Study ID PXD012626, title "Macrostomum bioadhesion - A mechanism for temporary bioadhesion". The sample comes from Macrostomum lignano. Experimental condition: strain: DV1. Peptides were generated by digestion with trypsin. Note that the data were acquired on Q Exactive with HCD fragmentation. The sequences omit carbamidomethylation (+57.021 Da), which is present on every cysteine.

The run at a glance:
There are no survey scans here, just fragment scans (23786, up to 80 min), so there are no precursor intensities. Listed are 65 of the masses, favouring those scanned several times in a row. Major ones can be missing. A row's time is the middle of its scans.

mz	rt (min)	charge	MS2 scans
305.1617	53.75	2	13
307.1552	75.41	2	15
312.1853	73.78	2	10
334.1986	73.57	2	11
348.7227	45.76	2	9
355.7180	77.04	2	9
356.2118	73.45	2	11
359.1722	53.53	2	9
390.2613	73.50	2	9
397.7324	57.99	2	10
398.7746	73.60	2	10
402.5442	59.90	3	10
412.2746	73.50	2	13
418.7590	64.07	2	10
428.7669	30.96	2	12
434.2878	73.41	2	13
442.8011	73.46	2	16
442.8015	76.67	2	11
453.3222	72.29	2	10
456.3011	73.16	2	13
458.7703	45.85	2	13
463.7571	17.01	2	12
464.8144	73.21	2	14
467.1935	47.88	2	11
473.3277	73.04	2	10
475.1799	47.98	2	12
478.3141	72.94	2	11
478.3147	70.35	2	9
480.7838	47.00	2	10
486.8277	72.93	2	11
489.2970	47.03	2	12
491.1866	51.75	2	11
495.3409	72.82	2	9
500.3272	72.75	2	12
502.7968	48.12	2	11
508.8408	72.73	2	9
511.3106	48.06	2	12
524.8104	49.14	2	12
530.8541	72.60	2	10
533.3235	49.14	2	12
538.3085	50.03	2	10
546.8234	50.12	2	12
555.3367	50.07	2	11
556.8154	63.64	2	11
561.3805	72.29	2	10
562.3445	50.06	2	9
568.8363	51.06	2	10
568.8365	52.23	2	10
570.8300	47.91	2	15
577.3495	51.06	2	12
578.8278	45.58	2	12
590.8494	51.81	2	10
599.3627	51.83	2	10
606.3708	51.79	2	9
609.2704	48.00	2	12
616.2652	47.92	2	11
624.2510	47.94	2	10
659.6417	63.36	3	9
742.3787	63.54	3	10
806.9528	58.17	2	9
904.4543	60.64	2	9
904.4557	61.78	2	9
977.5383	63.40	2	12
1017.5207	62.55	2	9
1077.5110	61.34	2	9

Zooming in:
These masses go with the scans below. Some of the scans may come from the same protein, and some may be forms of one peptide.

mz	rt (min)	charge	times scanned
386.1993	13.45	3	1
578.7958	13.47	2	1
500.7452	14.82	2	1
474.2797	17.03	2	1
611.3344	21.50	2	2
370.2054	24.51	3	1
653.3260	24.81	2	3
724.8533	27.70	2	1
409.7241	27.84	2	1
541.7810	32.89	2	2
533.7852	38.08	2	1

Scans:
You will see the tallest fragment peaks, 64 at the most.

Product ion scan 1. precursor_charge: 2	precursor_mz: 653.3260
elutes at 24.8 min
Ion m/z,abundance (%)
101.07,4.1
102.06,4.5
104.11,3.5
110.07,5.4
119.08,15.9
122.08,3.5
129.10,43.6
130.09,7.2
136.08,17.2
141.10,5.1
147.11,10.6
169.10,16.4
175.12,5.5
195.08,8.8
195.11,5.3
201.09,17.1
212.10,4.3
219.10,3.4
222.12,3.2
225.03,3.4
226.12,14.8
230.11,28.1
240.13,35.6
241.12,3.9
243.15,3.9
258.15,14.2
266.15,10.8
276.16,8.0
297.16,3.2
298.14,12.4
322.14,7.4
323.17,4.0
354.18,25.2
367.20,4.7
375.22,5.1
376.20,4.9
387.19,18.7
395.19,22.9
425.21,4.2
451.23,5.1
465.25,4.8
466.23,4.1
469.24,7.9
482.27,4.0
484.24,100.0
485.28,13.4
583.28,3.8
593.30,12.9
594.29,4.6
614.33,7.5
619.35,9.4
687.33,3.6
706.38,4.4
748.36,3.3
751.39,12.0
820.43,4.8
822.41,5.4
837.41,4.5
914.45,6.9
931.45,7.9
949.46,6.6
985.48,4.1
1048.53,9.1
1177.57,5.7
Interpreted peaks: y5+ at 484.24, int. PAA at 240.13, b2+ at 230.11, int. PQQ at 354.18, int. PPAE at 395.19, y4+ at 387.19, y2-H2O+ at 201.09, int. PAAPQQ at 593.30, int. PAE at 298.14, int. PPA at 266.15, b5+ at 469.24, b8+ at 822.41, b5-H2O+ at 451.23, int. PAAPQ at 465.25, y6-H2O+ at 594.29, immonium E at 102.06, y8+ at 837.41, b2-H2O+ at 212.10, int. APQQ at 425.21, immonium Q at 101.07, y5-H2O+ at 466.23, int. QPP at 323.17, y2+ at 219.10, int. QPA at 297.16
Best match: TQPAAPQQPPAEA (fairly confident)
Protein: Plectin/eS10 N-terminal domain-containing protein (BOX15_Mlig022851g5, A0A267EKI7)

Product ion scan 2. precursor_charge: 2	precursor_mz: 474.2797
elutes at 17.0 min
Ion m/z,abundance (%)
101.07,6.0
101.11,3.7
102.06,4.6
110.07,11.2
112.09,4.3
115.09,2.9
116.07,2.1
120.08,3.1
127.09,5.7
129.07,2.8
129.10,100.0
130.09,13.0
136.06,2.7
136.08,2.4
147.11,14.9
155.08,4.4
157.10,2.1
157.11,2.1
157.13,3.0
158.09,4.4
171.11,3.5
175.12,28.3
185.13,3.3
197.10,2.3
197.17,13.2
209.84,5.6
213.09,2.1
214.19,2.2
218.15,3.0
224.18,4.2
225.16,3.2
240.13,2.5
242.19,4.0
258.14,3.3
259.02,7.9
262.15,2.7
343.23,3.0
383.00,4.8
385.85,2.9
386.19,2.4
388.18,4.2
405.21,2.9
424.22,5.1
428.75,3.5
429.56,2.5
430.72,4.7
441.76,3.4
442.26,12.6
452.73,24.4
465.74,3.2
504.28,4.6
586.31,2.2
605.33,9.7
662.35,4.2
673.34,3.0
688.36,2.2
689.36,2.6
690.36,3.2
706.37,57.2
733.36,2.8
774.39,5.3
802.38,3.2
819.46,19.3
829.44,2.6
Interpreted peaks: y6+ at 706.37, y1+ at 175.12, y7+ at 819.46, y5+ at 605.33, immonium E at 102.06, y4+ at 504.28, y1-NH3+ at 158.09, immonium R-NH3 at 112.09, b2-H2O+ at 224.18, y3-NH3+ at 388.18, b2+ at 242.19, a1+ at 101.11, b2-NH3+ at 225.16, b3+ at 343.23, y3+ at 405.21, y6-H2O+ at 688.36, a2+ at 214.19, y1-H2O+ at 157.11
Best match: KITTVTER (confident)
Protein: Uncharacterized protein (BOX15_Mlig007915g1, A0A267H0X7)

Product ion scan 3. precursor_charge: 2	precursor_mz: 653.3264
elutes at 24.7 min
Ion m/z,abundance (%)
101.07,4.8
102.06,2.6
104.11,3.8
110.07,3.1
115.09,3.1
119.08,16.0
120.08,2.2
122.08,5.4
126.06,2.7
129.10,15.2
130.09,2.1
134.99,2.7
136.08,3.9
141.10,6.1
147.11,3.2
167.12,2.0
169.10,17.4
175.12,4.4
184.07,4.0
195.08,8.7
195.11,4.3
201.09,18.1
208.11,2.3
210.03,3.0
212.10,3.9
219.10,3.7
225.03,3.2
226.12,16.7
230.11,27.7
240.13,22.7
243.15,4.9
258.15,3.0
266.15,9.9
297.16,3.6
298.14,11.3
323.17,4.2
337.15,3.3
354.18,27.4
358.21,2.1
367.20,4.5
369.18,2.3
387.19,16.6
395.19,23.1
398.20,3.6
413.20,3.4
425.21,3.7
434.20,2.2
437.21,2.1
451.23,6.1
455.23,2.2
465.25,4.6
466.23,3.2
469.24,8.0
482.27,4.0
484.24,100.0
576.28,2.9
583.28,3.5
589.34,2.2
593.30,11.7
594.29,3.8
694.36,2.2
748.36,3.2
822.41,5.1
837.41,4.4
The same precursor as scan 1 and at about the same time. The peaks in common include scan 1's b2+, b5+, b8+, y2+, y4+, y5+ and y8+.
Interpreted peaks: y5+ at 484.24, b2+ at 230.11, int. PQQ at 354.18, int. PPAE at 395.19, int. PAA at 240.13, y2-H2O+ at 201.09, int. PA at 169.10, int. QP at 226.12, y4+ at 387.19, int. PAAPQQ at 593.30, int. PAE at 298.14, int. PPA at 266.15, b5+ at 469.24, b5-H2O+ at 451.23, int. PA-CO at 141.10, b8+ at 822.41, immonium Q at 101.07, int. PAAPQ at 465.25, y8+ at 837.41, int. PP at 195.11, int. QPP at 323.17, b2-H2O+ at 212.10, y6-H2O+ at 594.29, y2+ at 219.10, int. APQQ at 425.21, int. QPA at 297.16, b4+ at 398.20, y5-H2O+ at 466.23, immonium E at 102.06, y4-H2O+ at 369.18, b7+ at 694.36, int. PP-CO at 167.12
Best match: TQPAAPQQPPAEA (confident)
Protein: Plectin/eS10 N-terminal domain-containing protein (BOX15_Mlig022851g5, A0A267EKI7)

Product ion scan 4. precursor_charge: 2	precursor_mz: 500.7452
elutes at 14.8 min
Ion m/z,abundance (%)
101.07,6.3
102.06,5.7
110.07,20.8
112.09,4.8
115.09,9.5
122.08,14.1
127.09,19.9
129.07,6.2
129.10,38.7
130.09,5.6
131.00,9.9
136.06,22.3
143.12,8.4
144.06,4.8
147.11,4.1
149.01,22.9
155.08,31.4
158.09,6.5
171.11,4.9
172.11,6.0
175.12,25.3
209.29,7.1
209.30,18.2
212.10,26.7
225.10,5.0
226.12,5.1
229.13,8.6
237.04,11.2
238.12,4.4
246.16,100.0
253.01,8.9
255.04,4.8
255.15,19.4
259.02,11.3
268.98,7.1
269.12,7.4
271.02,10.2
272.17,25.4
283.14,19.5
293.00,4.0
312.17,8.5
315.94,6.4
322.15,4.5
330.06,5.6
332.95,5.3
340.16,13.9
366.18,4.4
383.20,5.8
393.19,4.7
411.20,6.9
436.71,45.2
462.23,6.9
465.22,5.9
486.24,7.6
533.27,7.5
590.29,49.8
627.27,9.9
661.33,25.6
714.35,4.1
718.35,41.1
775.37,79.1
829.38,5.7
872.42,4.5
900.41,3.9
Interpreted peaks: y2+ at 246.16, y9+ at 775.37, y6+ at 590.29, y10++ at 436.71, y8+ at 718.35, int. GP at 155.08, int. GPG at 212.10, y7+ at 661.33, y1+ at 175.12, int. GP-CO at 127.09, b4+ at 283.14, a4+ at 255.15, b5+ at 340.16, y2-NH3+ at 229.13, a5+ at 312.17, y5+ at 533.27, int. GPGG at 269.12, b6+ at 411.20, y4+ at 462.23, y1-NH3+ at 158.09, a2+ at 101.07, b2+ at 129.07, y11++ at 465.22, a6+ at 383.20, b3+ at 226.12, immonium R-NH3 at 112.09, b6-H2O+ at 393.19, y10+ at 872.42, b5-H2O+ at 322.15
Best match: AGPGGAGATDAR (confident)
Protein: Plectin/eS10 N-terminal domain-containing protein (BOX15_Mlig022851g5, A0A267EKI7)

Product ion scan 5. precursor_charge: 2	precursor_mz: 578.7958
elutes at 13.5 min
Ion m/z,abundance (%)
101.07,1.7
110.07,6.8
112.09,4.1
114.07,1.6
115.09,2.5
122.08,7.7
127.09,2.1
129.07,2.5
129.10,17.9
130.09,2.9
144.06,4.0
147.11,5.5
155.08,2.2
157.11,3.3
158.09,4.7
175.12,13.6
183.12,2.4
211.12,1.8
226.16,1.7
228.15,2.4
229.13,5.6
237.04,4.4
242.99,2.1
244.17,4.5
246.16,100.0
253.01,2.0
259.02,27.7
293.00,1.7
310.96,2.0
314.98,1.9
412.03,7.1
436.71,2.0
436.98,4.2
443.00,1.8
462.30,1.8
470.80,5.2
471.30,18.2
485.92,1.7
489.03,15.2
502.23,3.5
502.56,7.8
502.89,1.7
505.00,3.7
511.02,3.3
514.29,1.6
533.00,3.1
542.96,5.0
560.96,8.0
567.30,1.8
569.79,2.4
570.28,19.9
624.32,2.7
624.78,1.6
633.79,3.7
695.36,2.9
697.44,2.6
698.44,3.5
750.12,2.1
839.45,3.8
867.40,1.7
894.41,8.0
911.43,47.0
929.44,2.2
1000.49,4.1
Against scan 4, the neutral mass is about 156.10 Da heavier. Recurring here: scan 4's y1+, y2+ and y10++. Shifted by that mass: that scan's b6+ to 567.30 (b7+ here).
Interpreted peaks: y2+ at 246.16, b11+ at 911.43, prec-NH3++ at 570.28, y1+ at 175.12, b11-NH3+ at 894.41, y2-NH3+ at 229.13, y1-NH3+ at 158.09, y12+ at 1000.49, immonium R-NH3 at 112.09, y1-H2O+ at 157.11, b9+ at 695.36, b8+ at 624.32, int. AG at 129.07, prec-H2O++ at 569.79, b2+ at 228.15, y11+ at 929.44, int. GP at 155.08, int. GP-CO at 127.09, y10++ at 436.71, b2-NH3+ at 211.12, b7+ at 567.30, int. AG-CO at 101.07
Best match: RAGPGGAGATDAR (confident)
Protein: Plectin/eS10 N-terminal domain-containing protein (BOX15_Mlig022851g5, A0A267EKI7)

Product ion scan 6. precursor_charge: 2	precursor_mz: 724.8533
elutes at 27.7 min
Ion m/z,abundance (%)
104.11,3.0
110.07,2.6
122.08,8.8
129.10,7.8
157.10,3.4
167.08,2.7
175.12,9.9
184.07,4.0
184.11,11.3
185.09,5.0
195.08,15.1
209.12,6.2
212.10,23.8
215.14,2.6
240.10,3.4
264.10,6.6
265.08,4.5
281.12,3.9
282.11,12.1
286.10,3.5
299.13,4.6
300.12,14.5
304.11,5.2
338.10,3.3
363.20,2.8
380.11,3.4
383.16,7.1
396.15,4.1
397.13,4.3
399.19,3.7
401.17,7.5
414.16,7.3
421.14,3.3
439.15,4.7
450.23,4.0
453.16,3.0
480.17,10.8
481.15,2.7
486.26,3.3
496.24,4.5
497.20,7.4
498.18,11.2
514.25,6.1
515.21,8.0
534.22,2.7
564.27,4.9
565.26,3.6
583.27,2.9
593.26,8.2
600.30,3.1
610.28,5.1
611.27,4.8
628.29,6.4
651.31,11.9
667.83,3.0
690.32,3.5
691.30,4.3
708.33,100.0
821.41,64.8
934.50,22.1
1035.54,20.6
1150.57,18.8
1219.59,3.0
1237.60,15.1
Interpreted peaks: y7+ at 708.33, y8+ at 821.41, b2+ at 212.10, y9+ at 934.50, y10+ at 1035.54, y11+ at 1150.57, y12+ at 1237.60, b2-NH3+ at 195.08, int. PSD at 300.12, b3-NH3+ at 282.11, y6+ at 651.31, a2+ at 184.11, b5-NH3+ at 498.18, y1+ at 175.12, b5+ at 515.21, int. PSDT at 401.17, b5-H2O+ at 497.20, b4+ at 414.16, b6+ at 628.29, int. PSDTL at 514.25, int. SDT at 304.11, b6-H2O+ at 610.28, int. PS at 185.09, y5+ at 564.27, b6-NH3+ at 611.27, b3+ at 299.13, y7-NH3+ at 691.30, b4-NH3+ at 397.13, b4-H2O+ at 396.15, y4+ at 450.23, b3-H2O+ at 281.12, y7-H2O+ at 690.32, int. SDT-H2O at 286.10, int. PS-CO at 157.10, a6+ at 600.30, y13++ at 667.83, y12-H2O+ at 1219.59, y3+ at 363.20, int. PS-H2O at 167.08, int. TL at 215.14
Best match: NPSDTLIGSNSSTR (confident)
Protein: Uncharacterized protein (BOX15_Mlig007915g1, A0A267H0X7)

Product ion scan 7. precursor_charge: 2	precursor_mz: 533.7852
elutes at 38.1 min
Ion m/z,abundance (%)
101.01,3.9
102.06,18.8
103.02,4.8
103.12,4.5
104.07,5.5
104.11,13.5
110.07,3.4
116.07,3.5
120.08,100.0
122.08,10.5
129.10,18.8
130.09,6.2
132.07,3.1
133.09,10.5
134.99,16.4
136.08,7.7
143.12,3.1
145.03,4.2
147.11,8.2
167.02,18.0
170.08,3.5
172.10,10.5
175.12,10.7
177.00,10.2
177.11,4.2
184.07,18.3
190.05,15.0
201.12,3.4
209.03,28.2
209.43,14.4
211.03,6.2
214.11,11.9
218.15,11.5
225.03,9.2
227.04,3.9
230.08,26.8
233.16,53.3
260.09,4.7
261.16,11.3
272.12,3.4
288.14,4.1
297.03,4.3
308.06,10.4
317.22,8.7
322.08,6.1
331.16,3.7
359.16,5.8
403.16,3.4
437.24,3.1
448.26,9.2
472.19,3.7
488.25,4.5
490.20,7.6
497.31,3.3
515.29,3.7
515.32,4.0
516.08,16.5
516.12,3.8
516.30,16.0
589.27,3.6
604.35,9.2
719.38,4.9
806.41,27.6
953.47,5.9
Interpreted peaks: immonium F at 120.08, a2+ at 233.16, y8+ at 806.41, y1-H2O+ at 129.10, y2+ at 218.15, b2+ at 261.16, y4+ at 448.26, y6+ at 604.35, y3+ at 317.22, y1+ at 147.11, y1-NH3+ at 130.09, y9+ at 953.47, int. SDGV at 359.16, y7+ at 719.38, int. SDG at 260.09, int. GVM at 288.14, y2-NH3+ at 201.12, int. DGVM at 403.16, int. DGV at 272.12
Best match: LFSDGVMVAK (confident)
Protein: Plectin/eS10 N-terminal domain-containing protein (BOX15_Mlig022851g5, A0A267EKI7)

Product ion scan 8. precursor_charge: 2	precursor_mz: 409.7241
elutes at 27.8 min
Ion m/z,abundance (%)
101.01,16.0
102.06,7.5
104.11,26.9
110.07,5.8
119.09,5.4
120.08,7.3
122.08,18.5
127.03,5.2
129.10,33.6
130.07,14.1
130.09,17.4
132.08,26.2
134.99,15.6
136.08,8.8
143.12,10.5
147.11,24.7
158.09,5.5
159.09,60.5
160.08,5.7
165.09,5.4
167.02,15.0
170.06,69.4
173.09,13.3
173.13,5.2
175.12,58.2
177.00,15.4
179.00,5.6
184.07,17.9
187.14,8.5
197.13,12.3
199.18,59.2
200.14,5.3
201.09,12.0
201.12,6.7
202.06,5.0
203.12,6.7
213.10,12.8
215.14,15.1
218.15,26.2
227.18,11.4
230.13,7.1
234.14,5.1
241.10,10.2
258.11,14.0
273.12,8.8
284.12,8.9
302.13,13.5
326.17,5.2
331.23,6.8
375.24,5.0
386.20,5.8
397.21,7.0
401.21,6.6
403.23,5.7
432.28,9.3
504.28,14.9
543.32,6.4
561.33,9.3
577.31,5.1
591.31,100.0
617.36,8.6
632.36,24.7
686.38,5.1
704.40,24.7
Interpreted peaks: immonium W at 159.09, y1-H2O+ at 129.10, y2+ at 218.15, y1+ at 147.11, y6+ at 632.36, y1-NH3+ at 130.09, int. AET at 302.13, y4+ at 432.28, y5+ at 561.33, int. AET-H2O at 284.12, immonium E at 102.06, a2+ at 230.13, y3+ at 331.23, y2-NH3+ at 201.12, prec-NH3++ at 401.21, y5-H2O+ at 543.32, y2-H2O+ at 200.14
Best match: WAETIAK (confident)
Protein: Uncharacterized protein (BOX15_Mlig007915g1, A0A267H0X7)

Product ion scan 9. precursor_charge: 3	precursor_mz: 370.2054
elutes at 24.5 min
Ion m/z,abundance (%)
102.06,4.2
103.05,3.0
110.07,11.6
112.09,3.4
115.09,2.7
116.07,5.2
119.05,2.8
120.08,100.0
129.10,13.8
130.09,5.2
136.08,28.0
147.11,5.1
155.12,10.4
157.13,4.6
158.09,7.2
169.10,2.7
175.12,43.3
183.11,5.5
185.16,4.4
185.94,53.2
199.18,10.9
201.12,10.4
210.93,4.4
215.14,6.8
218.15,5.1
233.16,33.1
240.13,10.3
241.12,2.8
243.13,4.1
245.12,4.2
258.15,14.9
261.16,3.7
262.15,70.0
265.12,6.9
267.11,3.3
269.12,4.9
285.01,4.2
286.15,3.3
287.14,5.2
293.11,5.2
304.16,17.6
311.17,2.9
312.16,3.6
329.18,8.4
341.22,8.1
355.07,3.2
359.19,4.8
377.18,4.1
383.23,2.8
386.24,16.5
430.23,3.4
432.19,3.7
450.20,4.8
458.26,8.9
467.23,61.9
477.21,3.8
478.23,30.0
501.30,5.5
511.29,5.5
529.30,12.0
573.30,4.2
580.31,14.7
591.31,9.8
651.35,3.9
Interpreted peaks: y3+ at 467.23, y1+ at 175.12, immonium Y at 136.08, y2+ at 304.16, b2+ at 258.15, y4+ at 580.31, b5+ at 529.30, b2-H2O+ at 240.13, b4+ at 458.26, y1-NH3+ at 158.09, b5-H2O+ at 511.29, a5+ at 501.30, y2-NH3+ at 287.14, y3-NH3+ at 450.20, b3+ at 359.19, immonium E at 102.06, y5+ at 651.35, immonium R-NH3 at 112.09, y2-H2O+ at 286.15, b2-NH3+ at 241.12
Best match: KETVAIYER (confident)
Protein: Plectin/eS10 N-terminal domain-containing protein (BOX15_Mlig022851g5, A0A267EKI7)

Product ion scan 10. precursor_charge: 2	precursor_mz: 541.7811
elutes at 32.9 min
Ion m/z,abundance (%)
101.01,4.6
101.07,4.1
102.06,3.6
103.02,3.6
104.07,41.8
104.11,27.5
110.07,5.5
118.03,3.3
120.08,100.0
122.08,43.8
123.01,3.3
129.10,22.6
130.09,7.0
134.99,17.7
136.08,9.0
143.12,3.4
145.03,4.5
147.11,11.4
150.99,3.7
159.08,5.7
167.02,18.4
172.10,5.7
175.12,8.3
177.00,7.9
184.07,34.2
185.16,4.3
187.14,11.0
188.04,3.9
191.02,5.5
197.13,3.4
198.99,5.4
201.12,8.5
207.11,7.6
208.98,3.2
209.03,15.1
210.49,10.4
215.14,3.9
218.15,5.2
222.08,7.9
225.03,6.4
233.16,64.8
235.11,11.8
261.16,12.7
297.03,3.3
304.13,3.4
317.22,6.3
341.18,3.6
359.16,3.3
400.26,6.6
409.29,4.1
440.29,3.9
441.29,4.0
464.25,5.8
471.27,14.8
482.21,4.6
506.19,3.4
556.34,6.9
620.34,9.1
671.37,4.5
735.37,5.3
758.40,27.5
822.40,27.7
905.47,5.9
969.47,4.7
Compared with scan 7, this peptide measures about 15.99 Da heavier. Recurring here: that scan's b2+, y1+, y2+ and y3+. Moved by the same mass: that scan's y4+ to 464.25, y6+ to 620.34, y7+ to 735.37, y8+ to 822.40, y9+ to 969.47.
Interpreted peaks: immonium F at 120.08, a2+ at 233.16, y8+ at 822.40, y8-CH4SO+ at 758.40, y1-H2O+ at 129.10, b2+ at 261.16, y1+ at 147.11, y6+ at 620.34, y2-NH3+ at 201.12, y1-NH3+ at 130.09, y6-CH4SO+ at 556.34, y4-CH4SO+ at 400.26, y3+ at 317.22, y9-CH4SO+ at 905.47, y4+ at 464.25, y7+ at 735.37, y2+ at 218.15, y9+ at 969.47, y7-CH4SO+ at 671.37, int. GVM(ox) at 304.13, int. SDGV at 359.16
Best match: LFSDGVM(ox)VAK (confident)
Protein: Plectin/eS10 N-terminal domain-containing protein (BOX15_Mlig022851g5, A0A267EKI7)

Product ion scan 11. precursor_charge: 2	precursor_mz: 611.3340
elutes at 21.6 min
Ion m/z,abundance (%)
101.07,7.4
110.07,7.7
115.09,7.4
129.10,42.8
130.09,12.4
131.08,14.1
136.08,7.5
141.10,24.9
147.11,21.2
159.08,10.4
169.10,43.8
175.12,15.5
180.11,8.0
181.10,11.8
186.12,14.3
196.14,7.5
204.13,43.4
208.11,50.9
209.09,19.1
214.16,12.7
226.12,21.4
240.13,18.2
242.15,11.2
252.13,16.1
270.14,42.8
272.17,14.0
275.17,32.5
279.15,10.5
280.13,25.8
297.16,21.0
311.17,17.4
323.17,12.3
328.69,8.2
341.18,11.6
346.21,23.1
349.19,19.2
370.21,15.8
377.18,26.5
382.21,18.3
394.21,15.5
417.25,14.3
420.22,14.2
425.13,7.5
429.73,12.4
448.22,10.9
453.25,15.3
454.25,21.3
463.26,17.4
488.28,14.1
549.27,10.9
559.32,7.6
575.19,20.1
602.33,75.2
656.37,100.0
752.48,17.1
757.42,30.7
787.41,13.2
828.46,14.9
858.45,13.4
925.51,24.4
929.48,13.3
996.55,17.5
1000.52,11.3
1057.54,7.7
Interpreted peaks: y8+ at 656.37, prec-H2O++ at 602.33, b2-H2O+ at 208.11, int. PA at 169.10, y2+ at 204.13, y1-H2O+ at 129.10, int. PAT at 270.14, y3+ at 275.17, y9+ at 757.42, b4-NH3+ at 377.18, b3-NH3+ at 280.13, int. PA-CO at 141.10, y11+ at 925.51, y4+ at 346.21, b2+ at 226.12, y11-H2O++ at 454.25, y1+ at 147.11, b3+ at 297.16, b2-NH3+ at 209.09, int. PAAAA at 382.21, int. APA at 240.13, y12+ at 996.55, int. PAAA at 311.17, y11++ at 463.26, int. PAT-H2O at 252.13, y9-H2O++ at 370.21, b4+ at 394.21, int. PAAAAA at 453.25, y10+ at 828.46, y2-H2O+ at 186.12, y5+ at 417.25, y6+ at 488.28, b10-H2O+ at 858.45, b11-H2O+ at 929.48, b9-H2O+ at 787.41, y1-NH3+ at 130.09, int. APAT at 341.18, b12-H2O+ at 1000.52, b5-NH3+ at 448.22, b6-NH3+ at 549.27, b3-H2O+ at 279.15, y8++ at 328.69, b13-H2O+ at 1057.54, y7+ at 559.32, a1+ at 101.07
Best match: QPAPATPAAAAAGK (confident)
Protein: Uncharacterized protein (BOX15_Mlig007915g1, A0A267H0X7)

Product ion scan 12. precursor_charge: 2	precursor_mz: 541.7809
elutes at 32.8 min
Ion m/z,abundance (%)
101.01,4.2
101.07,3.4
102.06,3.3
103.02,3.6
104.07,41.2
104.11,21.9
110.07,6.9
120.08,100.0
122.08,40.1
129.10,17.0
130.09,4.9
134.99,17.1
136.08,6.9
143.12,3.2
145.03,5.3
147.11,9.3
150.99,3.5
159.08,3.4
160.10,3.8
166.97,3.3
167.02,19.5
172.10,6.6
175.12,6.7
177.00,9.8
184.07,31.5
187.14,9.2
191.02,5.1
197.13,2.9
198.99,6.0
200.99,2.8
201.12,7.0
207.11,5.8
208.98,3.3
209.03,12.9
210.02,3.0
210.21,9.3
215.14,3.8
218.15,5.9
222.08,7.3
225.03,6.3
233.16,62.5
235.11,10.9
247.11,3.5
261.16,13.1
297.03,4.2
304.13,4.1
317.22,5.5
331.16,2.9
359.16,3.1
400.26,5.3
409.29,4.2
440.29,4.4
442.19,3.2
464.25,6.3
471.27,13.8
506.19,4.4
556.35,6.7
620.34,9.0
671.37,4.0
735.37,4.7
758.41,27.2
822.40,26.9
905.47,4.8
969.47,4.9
The same precursor as scan 10 and at about the same time. Shared peaks include that scan's y1+, y2+, y3+, y4+, y6+, y7+, y8+ and y9+.
Interpreted peaks: immonium F at 120.08, a2+ at 233.16, y8-CH4SO+ at 758.41, y8+ at 822.40, y1-H2O+ at 129.10, b2+ at 261.16, y1+ at 147.11, y6+ at 620.34, y2-NH3+ at 201.12, y6-CH4SO+ at 556.35, y4+ at 464.25, y2+ at 218.15, y3+ at 317.22, y4-CH4SO+ at 400.26, y9+ at 969.47, y1-NH3+ at 130.09, y9-CH4SO+ at 905.47, y7+ at 735.37, int. GVM(ox) at 304.13, y7-CH4SO+ at 671.37, int. SDGV at 359.16
Best match: LFSDGVM(ox)VAK (confident)
Protein: Plectin/eS10 N-terminal domain-containing protein (BOX15_Mlig022851g5, A0A267EKI7)

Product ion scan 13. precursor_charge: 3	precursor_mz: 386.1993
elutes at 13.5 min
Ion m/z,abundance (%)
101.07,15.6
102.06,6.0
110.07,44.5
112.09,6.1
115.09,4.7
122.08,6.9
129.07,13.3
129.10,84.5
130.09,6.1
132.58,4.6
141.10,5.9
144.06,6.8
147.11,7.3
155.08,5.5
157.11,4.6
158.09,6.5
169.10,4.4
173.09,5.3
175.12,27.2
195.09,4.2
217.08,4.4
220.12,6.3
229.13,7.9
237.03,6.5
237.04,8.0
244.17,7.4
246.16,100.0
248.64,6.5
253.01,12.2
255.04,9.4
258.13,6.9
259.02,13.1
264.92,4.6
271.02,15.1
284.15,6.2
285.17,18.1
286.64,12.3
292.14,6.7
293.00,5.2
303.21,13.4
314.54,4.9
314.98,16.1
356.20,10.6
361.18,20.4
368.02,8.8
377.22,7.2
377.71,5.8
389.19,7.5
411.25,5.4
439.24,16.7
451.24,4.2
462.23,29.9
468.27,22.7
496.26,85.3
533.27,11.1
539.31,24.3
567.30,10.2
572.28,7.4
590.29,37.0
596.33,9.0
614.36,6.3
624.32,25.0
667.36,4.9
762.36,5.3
The same neutral mass as scan 5, at another charge and at about the same time. The peaks in common include that scan's b7+, b8+, y1+ and y2+.
Interpreted peaks: y2+ at 246.16, b6+ at 496.26, y6+ at 590.29, y4+ at 462.23, y1+ at 175.12, b8+ at 624.32, a7+ at 539.31, a6+ at 468.27, y3+ at 361.18, b3+ at 285.17, b5+ at 439.24, int. AG-CO at 101.07, int. AG at 129.07, y6-H2O++ at 286.64, y5+ at 533.27, b7+ at 567.30, a8+ at 596.33, y2-NH3+ at 229.13, y6-H2O+ at 572.28, y5-H2O++ at 258.13, y1-NH3+ at 158.09, b6++ at 248.64, b5++ at 220.12, b7++ at 284.15, immonium R-NH3 at 112.09, int. GP at 155.08, a5+ at 411.25, int. AT at 173.09, y1-H2O+ at 157.11, int. TD at 217.08
Best match: RAGPGGAGATDAR (confident)
Protein: Plectin/eS10 N-terminal domain-containing protein (BOX15_Mlig022851g5, A0A267EKI7)

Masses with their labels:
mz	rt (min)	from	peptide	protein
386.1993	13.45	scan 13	RAGPGGAGATDAR	Plectin/eS10 N-terminal domain-containing protein (A0A267EKI7)
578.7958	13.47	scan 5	RAGPGGAGATDAR	Plectin/eS10 N-terminal domain-containing protein (A0A267EKI7)
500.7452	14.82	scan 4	AGPGGAGATDAR	Plectin/eS10 N-terminal domain-containing protein (A0A267EKI7)
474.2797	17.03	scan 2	KITTVTER	Uncharacterized protein (A0A267H0X7)
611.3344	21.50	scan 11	QPAPATPAAAAAGK	Uncharacterized protein (A0A267H0X7)
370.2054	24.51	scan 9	KETVAIYER	Plectin/eS10 N-terminal domain-containing protein (A0A267EKI7)
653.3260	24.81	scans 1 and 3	TQPAAPQQPPAEA	Plectin/eS10 N-terminal domain-containing protein (A0A267EKI7)
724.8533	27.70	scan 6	NPSDTLIGSNSSTR	Uncharacterized protein (A0A267H0X7)
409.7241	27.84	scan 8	WAETIAK	Uncharacterized protein (A0A267H0X7)
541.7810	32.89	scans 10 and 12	LFSDGVM(ox)VAK	Plectin/eS10 N-terminal domain-containing protein (A0A267EKI7)
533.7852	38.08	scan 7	LFSDGVMVAK	Plectin/eS10 N-terminal domain-containing protein (A0A267EKI7)

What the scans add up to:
- Scans 1, 3, 4, 5, 7, 9, 10, 12 and 13: 5 peptides of Plectin/eS10 N-terminal domain-containing protein (BOX15_Mlig022851g5, A0A267EKI7). These scans cover residues 11-29, 101-113 and 143-155 of its 155 residues.
- Scans 2, 6, 8 and 11: 4 peptides of Uncharacterized protein (BOX15_Mlig007915g1, A0A267H0X7). These scans cover residues 38-44, 172-185, 193-206 and 212-219 of its 237 residues.